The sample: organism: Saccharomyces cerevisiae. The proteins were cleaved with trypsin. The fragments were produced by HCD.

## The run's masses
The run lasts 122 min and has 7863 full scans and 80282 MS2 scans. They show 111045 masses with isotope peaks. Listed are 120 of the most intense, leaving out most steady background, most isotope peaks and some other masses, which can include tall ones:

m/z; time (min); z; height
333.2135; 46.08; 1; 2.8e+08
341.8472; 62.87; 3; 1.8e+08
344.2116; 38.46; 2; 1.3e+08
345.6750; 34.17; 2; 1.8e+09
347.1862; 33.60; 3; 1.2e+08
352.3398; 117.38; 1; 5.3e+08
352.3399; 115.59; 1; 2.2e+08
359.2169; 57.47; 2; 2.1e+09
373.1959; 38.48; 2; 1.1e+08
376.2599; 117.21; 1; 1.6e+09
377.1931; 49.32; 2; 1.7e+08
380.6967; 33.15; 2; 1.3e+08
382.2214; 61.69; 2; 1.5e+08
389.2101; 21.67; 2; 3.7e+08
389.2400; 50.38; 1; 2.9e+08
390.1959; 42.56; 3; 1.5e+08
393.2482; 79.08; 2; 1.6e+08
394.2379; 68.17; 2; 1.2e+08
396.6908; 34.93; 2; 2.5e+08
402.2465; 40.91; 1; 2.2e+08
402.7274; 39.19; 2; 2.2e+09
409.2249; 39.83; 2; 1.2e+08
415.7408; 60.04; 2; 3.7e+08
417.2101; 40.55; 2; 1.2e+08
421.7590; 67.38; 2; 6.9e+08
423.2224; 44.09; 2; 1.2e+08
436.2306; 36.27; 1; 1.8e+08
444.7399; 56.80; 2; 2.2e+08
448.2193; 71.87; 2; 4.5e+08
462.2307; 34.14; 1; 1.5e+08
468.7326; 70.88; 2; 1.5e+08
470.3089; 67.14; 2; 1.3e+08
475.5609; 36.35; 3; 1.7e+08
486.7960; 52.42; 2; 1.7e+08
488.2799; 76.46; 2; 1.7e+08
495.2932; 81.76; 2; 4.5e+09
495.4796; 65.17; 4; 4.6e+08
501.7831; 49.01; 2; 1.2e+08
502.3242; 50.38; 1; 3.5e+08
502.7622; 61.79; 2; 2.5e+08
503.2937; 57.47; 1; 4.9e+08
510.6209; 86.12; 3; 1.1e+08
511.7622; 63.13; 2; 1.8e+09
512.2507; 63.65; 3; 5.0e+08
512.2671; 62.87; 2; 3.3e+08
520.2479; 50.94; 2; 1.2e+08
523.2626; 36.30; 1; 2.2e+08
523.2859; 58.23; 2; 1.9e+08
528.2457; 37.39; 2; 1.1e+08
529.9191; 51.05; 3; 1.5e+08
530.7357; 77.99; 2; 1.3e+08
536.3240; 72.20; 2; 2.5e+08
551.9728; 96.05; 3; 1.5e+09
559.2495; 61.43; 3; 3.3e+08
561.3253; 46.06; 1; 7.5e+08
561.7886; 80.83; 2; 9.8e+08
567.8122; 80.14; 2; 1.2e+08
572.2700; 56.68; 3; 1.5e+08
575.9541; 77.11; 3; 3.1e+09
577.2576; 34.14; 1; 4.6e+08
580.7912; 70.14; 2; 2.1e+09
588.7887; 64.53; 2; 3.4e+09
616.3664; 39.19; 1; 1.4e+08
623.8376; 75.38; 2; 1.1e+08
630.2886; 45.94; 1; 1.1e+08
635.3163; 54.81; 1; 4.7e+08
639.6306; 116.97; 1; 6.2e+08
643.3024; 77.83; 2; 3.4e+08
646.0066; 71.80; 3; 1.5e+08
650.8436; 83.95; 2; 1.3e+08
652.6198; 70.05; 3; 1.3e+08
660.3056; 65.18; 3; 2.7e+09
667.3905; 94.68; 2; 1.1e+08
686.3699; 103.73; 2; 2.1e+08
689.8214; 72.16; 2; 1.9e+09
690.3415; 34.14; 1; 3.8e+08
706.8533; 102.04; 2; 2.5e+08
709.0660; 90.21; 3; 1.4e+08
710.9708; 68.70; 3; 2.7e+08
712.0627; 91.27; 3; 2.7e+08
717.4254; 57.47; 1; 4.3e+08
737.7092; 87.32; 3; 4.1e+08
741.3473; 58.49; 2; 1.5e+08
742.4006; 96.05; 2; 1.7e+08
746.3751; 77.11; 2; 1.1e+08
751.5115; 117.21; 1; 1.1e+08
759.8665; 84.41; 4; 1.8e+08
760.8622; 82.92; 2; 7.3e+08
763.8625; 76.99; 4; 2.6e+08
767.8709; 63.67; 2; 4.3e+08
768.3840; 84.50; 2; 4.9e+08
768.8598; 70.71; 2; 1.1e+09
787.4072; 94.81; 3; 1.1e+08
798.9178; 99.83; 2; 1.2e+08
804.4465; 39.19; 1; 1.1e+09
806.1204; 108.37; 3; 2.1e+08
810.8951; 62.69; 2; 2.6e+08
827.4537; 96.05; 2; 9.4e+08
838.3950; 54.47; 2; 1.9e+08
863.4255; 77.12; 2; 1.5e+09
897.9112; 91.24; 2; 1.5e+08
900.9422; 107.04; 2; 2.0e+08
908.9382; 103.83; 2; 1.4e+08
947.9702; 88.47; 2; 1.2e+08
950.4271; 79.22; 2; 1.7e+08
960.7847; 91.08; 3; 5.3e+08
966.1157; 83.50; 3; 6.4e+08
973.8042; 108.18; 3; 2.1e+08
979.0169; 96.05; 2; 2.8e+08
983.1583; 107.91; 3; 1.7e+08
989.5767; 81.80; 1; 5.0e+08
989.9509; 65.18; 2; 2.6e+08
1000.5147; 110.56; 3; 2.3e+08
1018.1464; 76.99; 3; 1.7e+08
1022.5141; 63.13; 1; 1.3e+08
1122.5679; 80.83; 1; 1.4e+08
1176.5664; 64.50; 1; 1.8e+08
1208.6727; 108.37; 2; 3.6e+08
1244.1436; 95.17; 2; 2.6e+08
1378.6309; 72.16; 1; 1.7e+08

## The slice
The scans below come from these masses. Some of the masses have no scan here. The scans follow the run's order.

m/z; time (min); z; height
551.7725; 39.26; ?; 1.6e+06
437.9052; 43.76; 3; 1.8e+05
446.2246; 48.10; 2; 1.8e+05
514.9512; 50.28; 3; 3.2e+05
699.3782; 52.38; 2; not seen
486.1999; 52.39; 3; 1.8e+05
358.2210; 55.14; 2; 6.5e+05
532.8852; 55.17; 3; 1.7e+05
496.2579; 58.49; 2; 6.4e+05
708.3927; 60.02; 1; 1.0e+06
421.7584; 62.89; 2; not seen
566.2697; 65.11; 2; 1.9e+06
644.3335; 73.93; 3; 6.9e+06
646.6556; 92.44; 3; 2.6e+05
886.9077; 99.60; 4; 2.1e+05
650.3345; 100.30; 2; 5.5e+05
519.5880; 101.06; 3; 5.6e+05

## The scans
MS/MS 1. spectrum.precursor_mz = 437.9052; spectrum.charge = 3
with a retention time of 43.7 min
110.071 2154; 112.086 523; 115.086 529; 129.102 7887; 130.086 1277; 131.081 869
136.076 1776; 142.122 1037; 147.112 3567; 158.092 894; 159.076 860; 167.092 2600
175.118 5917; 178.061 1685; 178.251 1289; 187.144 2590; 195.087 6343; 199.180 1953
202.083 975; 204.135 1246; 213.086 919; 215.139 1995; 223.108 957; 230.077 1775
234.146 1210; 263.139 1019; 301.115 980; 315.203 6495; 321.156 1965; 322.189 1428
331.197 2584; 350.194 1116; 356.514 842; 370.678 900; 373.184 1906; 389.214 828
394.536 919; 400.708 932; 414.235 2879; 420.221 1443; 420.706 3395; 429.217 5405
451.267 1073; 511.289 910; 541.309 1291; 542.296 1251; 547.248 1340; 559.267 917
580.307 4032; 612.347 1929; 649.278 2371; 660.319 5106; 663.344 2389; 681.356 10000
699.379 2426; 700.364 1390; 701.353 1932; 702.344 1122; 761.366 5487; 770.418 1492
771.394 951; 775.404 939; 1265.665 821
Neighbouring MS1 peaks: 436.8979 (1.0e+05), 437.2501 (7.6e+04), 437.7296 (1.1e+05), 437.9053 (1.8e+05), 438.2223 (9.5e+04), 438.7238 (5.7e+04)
Interpretation: LKNDAASAGHISK
Reliability: 99%
Matched peaks:
147.112 y1
234.146 y2
541.309 y5
612.347 y6
699.379 y7
350.194 y7++
770.418 y8
542.296 b5
700.364 b7
771.394 b8
129.102 y1-H2O
130.086 y1-NH3
263.139 b5-NH3++
301.115 internal NDA
110.071 imm(H)

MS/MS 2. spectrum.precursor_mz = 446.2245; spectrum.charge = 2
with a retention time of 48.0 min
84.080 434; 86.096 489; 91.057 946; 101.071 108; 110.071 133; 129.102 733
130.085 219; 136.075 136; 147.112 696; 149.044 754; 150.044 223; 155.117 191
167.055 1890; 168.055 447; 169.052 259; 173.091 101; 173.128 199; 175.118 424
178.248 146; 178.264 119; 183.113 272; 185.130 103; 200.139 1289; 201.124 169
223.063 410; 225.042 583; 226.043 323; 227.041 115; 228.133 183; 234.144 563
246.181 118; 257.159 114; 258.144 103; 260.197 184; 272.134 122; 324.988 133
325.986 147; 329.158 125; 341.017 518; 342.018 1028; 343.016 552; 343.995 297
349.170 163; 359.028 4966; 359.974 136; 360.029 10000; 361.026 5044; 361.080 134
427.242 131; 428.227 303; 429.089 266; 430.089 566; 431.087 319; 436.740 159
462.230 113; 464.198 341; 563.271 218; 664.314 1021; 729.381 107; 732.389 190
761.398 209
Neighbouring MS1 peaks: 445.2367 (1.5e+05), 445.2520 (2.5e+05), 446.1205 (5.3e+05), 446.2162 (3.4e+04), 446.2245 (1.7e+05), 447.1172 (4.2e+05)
Interpretation: NITVDDSK
Reliability: 90%
Matched peaks:
147.112 y1
234.144 y2
349.170 y3
464.198 y4
563.271 y5
664.314 y6
228.133 b2
129.102 y1-H2O
130.085 y1-NH3
200.139 a2
84.080 imm(K-NH3)
86.096 imm(L/I)

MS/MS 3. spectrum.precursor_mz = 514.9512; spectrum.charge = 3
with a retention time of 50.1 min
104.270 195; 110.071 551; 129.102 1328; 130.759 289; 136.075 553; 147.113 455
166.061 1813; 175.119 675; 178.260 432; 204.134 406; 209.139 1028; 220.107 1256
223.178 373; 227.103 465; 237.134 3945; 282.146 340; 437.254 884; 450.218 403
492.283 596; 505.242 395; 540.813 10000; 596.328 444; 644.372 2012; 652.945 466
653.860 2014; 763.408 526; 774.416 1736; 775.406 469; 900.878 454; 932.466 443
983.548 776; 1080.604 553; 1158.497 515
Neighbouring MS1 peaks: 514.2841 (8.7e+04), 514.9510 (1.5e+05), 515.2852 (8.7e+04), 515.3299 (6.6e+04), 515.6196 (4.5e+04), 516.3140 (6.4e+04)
Interpretation: VHPEPPNKPGITTR
Reliability: 90%
Matched peaks:
175.119 y1
644.372 y6
983.548 y9
492.283 y9++
1080.604 y10
540.813 y10++
653.860 y12++
237.134 b2
596.328 y11-H2O++
209.139 a2
227.103 internal PE
110.071 imm(H)

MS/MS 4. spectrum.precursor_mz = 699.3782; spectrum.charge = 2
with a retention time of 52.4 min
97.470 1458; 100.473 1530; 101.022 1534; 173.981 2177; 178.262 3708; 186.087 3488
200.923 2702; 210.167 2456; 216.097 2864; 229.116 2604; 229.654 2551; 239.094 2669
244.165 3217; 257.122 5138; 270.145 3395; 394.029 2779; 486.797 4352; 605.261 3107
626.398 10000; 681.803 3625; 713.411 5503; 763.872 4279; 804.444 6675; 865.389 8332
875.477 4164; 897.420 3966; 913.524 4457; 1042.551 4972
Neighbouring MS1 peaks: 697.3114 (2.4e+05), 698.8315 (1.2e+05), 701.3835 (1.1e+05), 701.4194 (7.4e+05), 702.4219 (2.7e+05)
Interpretation: GQAVETVGQAGRPK
Reliability: 90%
Matched peaks:
244.165 y2
713.411 y7
913.524 y9
1042.551 y10
186.087 b2
257.122 b3

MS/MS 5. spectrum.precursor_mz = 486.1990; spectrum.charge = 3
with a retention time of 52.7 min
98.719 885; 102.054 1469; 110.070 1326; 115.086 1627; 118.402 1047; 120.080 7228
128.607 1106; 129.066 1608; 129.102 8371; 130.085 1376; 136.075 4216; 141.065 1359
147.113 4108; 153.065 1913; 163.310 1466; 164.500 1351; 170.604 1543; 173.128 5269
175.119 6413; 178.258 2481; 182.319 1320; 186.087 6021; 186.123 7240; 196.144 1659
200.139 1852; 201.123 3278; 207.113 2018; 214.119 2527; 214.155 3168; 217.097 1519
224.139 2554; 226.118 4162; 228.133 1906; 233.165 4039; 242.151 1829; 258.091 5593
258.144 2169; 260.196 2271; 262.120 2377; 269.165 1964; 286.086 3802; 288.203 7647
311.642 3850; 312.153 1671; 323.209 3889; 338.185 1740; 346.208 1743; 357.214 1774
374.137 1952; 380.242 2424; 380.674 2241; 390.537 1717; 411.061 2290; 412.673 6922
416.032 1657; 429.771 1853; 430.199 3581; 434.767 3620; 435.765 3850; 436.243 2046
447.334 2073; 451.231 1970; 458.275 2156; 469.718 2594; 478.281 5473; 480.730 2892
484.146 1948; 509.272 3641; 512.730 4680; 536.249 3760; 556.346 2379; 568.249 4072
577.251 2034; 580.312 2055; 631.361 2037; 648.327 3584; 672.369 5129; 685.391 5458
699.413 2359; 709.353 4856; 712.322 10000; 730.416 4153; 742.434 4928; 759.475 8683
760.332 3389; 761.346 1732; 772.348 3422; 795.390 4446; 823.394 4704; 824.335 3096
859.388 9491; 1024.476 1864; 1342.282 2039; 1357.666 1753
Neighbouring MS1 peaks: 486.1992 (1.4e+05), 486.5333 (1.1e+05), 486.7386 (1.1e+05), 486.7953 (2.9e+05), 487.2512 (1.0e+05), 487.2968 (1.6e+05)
Interpretation: EC[+71.0371]ESISDHM[+15.9949]YR
Reliability: 90%
Matched peaks:
175.119 y1
338.185 y2
311.642 y4++
824.335 y6
412.673 y6++
512.730 y8++
577.251 y9++
380.674 y6-CH4SO++
480.730 y8-CH4SO++
568.249 y9-H2O++
286.086 b2-H2O
102.054 a1
110.070 imm(H)
136.075 imm(Y)
Probably co-isolated: FNEAYAQK/2 at m/z 485.74, with y1 147.113, b2 262.120, y3 346.208, y4 509.272, y5 580.312, y6 709.353, y7 823.394

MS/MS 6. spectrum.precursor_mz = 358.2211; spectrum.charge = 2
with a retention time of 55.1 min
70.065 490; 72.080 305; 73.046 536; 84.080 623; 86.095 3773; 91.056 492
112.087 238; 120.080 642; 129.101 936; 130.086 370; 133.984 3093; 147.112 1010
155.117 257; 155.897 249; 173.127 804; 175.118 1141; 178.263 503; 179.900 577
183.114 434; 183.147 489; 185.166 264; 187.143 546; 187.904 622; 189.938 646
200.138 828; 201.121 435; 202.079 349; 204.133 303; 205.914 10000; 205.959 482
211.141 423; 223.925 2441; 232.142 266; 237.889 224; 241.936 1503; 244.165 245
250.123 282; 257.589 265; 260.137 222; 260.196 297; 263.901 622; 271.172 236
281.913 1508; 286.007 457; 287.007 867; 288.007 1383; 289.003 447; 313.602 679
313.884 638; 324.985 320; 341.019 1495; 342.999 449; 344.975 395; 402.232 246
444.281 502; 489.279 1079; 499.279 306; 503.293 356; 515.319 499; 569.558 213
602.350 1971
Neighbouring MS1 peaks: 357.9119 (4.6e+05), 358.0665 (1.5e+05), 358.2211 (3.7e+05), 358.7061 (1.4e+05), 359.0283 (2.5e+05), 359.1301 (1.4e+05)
Interpretation: ISASPLK
Reliability: 70%
Matched peaks:
147.112 y1
260.196 y2
444.281 y4
515.319 y5
602.350 y6
201.121 b2
129.101 y1-H2O
130.086 y1-NH3
183.114 b2-H2O
173.127 a2
244.165 a3
70.065 imm(P)
84.080 imm(K-NH3)
86.095 imm(L/I)

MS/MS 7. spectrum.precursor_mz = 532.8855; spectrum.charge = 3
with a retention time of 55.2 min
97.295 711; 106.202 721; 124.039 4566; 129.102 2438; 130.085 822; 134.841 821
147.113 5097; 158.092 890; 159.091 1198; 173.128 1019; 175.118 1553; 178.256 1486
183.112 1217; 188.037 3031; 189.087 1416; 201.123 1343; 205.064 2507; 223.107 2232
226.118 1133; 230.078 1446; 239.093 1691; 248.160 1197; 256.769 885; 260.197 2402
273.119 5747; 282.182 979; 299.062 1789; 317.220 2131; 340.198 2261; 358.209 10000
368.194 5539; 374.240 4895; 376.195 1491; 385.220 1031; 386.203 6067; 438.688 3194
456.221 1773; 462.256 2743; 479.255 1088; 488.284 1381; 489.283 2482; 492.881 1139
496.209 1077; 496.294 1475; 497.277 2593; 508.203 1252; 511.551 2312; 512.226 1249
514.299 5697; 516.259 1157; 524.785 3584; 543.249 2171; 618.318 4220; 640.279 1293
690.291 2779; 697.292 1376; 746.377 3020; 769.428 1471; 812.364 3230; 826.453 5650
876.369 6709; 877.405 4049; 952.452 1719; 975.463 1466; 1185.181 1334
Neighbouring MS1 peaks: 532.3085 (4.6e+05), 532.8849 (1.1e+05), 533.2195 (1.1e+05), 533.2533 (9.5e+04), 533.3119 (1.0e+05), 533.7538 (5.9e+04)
Interpretation: GM[Oxidation]NDSTVWM[Oxidation]SHGDK
Reliability: 90%
Matched peaks:
147.113 y1
456.221 y4
543.249 y5
690.291 y6
876.369 y7
438.688 y7++
205.064 b2
129.102 y1-H2O
130.085 y1-NH3
812.364 y7-CH4SO
511.551 precursor-CH4SO+++
159.091 imm(W)

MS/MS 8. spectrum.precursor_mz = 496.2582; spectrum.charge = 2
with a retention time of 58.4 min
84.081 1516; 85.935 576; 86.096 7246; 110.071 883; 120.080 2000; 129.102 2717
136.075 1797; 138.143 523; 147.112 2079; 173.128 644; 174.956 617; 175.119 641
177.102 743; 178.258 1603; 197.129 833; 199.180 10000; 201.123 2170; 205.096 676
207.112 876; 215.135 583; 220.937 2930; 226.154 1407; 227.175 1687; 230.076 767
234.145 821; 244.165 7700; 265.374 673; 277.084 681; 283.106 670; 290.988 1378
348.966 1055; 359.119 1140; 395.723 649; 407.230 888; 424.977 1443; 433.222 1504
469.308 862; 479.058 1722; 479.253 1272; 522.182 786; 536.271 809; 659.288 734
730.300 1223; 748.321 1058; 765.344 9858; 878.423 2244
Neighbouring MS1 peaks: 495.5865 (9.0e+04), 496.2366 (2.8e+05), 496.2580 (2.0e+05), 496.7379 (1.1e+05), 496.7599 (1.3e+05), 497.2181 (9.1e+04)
Interpretation: IINDEYPK
Reliability: 99%
Matched peaks:
147.112 y1
244.165 y2
407.230 y3
536.271 y4
765.344 y6
878.423 y7
227.175 b2
129.102 y1-H2O
226.154 y2-H2O
199.180 a2
230.076 internal ND
359.119 internal NDE
522.182 internal NDEY
84.081 imm(K-NH3)
86.096 imm(L/I)
136.075 imm(Y)

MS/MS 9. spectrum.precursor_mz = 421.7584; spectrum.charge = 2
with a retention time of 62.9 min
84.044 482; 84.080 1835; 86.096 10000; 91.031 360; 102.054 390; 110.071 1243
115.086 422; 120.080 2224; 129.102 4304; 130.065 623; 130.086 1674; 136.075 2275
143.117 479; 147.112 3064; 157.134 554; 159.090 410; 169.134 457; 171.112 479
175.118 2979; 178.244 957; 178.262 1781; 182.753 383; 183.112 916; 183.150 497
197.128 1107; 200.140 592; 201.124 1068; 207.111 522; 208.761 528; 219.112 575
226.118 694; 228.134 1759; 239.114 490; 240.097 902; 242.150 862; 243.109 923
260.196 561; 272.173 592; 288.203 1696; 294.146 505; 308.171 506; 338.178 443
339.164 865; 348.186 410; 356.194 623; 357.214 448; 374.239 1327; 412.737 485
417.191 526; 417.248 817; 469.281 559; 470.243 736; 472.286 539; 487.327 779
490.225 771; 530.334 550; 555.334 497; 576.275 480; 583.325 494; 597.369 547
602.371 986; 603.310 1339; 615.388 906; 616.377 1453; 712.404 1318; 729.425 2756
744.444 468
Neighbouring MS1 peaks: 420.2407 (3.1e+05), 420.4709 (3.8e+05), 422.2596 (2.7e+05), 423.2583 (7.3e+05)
Interpretation: INQINLK
Reliability: 99%
Matched peaks:
147.112 y1
260.196 y2
374.239 y3
487.327 y4
615.388 y5
729.425 y6
228.134 b2
356.194 b3
469.281 b4
583.325 b5
129.102 y1-H2O
130.086 y1-NH3
357.214 y3-NH3
712.404 y6-NH3
338.178 b3-H2O
339.164 b3-NH3
200.140 a2
84.044 imm(Q-NH3)
84.080 imm(K-NH3)
86.096 imm(L/I)

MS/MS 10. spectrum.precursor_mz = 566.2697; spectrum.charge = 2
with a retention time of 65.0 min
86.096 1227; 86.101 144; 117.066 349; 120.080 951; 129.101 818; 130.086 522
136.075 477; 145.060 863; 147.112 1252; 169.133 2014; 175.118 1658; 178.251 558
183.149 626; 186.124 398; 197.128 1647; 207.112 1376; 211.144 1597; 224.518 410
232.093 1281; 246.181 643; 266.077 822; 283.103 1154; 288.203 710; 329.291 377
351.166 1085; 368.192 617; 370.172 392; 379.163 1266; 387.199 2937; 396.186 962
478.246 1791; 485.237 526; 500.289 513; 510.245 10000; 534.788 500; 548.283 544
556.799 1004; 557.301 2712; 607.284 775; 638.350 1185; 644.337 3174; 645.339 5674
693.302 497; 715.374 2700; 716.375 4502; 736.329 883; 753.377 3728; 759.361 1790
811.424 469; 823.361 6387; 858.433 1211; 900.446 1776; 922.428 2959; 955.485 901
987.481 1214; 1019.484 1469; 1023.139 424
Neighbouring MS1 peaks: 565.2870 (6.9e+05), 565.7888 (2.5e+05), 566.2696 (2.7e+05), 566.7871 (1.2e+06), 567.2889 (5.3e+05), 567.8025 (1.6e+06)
Interpretation: SGSFDQTYVK
Reliability: 99%
Matched peaks:
147.112 y1
246.181 y2
638.350 y5
753.377 y6
900.446 y7
987.481 y8
145.060 b2
232.093 b3
379.163 b4
129.101 y1-H2O
130.086 y1-NH3
485.237 y8-H2O++
117.066 a2
351.166 a4
120.080 imm(F)
136.075 imm(Y)

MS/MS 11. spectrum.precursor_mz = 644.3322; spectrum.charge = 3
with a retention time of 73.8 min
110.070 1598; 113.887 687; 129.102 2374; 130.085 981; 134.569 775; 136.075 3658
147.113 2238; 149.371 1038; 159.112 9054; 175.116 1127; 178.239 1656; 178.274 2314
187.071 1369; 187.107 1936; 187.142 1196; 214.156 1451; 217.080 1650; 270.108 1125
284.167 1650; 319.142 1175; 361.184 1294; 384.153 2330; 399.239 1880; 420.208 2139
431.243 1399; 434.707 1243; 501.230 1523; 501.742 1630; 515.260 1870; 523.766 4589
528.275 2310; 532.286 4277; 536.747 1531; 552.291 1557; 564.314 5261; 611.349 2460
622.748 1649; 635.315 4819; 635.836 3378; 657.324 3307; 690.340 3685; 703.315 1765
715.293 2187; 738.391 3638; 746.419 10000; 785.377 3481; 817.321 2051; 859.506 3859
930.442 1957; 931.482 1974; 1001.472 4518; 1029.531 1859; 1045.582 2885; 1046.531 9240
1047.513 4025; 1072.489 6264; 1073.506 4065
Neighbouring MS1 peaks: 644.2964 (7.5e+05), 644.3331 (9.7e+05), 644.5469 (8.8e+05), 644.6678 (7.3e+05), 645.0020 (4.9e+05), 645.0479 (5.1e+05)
Interpretation: KGNVEEQTDALTITHFK
Reliability: 99%
Matched peaks:
147.113 y1
431.243 y3
532.286 y4
746.419 y6
859.506 y7
1045.582 y9
399.239 b4
528.275 b5
657.324 b6
785.377 b7
1001.472 b9
501.230 b9++
1072.489 b10
536.747 b10++
129.102 y1-H2O
130.085 y1-NH3
515.260 y4-NH3
434.707 b8-H2O++
110.070 imm(H)

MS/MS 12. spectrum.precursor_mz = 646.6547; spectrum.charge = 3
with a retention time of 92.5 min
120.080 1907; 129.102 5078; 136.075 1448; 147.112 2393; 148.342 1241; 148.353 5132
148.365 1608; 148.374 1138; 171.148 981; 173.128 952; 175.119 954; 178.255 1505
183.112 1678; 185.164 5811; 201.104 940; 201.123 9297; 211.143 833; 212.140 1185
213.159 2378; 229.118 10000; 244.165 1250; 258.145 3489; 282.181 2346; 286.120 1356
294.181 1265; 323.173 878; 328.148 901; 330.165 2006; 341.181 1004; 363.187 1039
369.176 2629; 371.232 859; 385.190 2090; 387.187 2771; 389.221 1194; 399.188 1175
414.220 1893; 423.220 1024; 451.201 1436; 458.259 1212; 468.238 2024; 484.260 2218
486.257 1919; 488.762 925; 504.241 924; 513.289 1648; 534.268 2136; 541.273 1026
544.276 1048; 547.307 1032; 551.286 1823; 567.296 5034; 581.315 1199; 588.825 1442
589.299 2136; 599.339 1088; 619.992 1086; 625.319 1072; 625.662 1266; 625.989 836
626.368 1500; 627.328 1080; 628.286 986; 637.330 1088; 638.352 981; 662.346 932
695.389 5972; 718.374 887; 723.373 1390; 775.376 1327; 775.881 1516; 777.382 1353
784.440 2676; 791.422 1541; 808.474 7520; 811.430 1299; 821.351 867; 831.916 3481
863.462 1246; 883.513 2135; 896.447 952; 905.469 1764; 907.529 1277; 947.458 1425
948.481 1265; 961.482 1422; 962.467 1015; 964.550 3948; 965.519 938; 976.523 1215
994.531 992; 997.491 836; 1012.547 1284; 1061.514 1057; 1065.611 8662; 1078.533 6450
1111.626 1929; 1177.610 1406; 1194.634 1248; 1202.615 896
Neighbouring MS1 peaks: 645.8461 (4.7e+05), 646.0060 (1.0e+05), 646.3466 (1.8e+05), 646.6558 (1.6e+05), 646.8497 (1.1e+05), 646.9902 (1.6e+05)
Interpretation: M[Oxidation]KIDLTDEAKDWLTDK
Reliability: 90%
Matched peaks:
147.112 y1
363.187 y3
662.346 y5
777.382 y6
905.469 y7
976.523 y8
488.762 y8++
775.376 y13++
831.916 y14++
389.221 b3
504.241 b4
718.374 b6
962.467 b8
129.102 y1-H2O
458.259 y4-H2O
544.276 y9-H2O++
212.140 b2-CH4SO
625.319 precursor-CH4SO+++
775.881 y13++ iso1

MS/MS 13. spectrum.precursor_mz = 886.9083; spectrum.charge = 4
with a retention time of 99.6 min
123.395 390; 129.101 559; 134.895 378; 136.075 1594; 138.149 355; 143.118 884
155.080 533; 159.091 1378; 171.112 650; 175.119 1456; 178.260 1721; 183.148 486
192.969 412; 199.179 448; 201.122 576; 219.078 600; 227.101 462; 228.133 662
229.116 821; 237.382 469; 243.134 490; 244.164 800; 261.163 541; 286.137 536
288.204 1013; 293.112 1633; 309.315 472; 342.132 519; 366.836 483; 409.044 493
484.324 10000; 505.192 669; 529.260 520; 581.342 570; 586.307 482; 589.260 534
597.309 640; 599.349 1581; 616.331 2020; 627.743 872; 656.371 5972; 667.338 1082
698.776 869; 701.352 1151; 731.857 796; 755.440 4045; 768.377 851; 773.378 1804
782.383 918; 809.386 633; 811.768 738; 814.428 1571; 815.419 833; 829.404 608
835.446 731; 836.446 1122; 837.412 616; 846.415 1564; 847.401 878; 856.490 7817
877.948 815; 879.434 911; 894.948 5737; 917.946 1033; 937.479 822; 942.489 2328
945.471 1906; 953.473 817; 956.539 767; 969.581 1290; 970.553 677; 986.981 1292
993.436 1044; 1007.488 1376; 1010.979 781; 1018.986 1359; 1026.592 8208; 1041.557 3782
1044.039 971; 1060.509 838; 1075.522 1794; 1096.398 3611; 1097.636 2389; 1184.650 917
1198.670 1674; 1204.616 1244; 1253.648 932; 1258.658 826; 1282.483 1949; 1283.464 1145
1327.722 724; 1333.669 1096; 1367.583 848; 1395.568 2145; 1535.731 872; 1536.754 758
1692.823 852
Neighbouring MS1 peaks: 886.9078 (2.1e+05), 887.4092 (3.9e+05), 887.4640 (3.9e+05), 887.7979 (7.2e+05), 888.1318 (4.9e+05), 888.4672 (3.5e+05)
Interpretation: DMGGRDEGYDWLIM[Oxidation]TPGVGLDDKGDALGQQYR
Reliability: 90%
Matched peaks:
175.119 y1
835.446 y7
1007.488 y9
1535.731 y14
768.377 y14++
846.415 y16++
894.948 y17++
945.471 y18++
1018.986 y19++
1075.522 y20++
1096.398 b10
1282.483 b11
1395.568 b12
809.386 y15-NH3++
837.412 y16-H2O++
219.078 a2
286.137 internal GLD
136.075 imm(Y)
159.091 imm(W)

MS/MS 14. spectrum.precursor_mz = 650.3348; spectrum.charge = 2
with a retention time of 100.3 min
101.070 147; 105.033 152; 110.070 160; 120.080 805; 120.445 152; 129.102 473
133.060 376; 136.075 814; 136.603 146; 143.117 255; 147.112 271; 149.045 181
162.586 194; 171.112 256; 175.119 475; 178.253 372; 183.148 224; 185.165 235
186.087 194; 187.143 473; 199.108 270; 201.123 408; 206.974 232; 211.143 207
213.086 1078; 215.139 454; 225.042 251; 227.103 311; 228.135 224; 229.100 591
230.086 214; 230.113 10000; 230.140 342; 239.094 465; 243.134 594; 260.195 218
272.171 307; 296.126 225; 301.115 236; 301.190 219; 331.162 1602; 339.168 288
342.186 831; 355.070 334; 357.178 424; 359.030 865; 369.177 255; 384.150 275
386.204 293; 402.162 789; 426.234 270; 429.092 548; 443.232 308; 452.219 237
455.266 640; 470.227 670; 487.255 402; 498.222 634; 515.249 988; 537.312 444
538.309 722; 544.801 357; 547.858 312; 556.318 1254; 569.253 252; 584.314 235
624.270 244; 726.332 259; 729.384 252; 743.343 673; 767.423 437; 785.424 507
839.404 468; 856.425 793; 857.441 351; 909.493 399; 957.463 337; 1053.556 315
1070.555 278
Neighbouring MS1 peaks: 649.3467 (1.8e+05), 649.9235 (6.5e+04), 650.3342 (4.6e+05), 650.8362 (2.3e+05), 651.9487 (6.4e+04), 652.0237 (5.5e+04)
Interpretation: TGNELPMILTPN
Reliability: 99%
Matched peaks:
133.060 y1
230.113 y2
331.162 y3
785.424 y7
402.162 b4
515.249 b5
743.343 b7
856.425 b8
1070.555 b10
213.086 y2-NH3
426.234 y4-H2O
767.423 y7-H2O
384.150 b4-H2O
498.222 b5-NH3
839.404 b8-NH3
487.255 a5
171.112 internal TP-CO
183.148 internal LP-CO
187.143 internal LT-CO
199.108 internal TP
211.143 internal LP
215.139 internal LT
229.100 internal PM
243.134 internal EL
301.115 internal GNE
339.168 internal NEL-H2O
342.186 internal LPM
357.178 internal NEL
455.266 internal LPMI
556.318 internal PMILT

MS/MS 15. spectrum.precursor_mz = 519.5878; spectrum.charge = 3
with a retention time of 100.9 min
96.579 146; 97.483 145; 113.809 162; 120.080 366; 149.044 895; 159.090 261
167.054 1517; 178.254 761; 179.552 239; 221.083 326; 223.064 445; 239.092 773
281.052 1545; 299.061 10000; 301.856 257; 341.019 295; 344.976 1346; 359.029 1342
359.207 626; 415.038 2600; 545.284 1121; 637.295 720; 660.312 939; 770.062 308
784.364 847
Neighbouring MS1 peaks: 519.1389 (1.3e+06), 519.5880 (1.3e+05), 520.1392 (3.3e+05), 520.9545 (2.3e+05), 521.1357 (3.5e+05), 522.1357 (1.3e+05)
Interpretation: DAIHEAFLDWSPR
Reliability: 90%
Matched peaks:
359.207 y3
545.284 y4
660.312 y5
637.295 b6
784.364 b7
120.080 imm(F)
159.090 imm(W)

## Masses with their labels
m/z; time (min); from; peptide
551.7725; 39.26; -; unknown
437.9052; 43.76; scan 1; LKNDAASAGHISK
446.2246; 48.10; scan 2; NITVDDSK
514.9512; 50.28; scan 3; VHPEPPNKPGITTR
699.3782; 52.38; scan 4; GQAVETVGQAGRPK
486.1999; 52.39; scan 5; EC[+71.0371]ESISDHM[+15.9949]YR
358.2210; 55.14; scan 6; ISASPLK (uncertain)
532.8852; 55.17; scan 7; GM[Oxidation]NDSTVWM[Oxidation]SHGDK
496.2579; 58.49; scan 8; IINDEYPK
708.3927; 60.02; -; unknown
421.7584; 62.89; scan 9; INQINLK
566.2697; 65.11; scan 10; SGSFDQTYVK
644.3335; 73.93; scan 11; KGNVEEQTDALTITHFK
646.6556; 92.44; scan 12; M[Oxidation]KIDLTDEAKDWLTDK
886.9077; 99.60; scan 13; DMGGRDEGYDWLIM[Oxidation]TPGVGLDDKGDALGQQYR
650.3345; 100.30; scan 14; TGNELPMILTPN
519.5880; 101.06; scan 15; DAIHEAFLDWSPR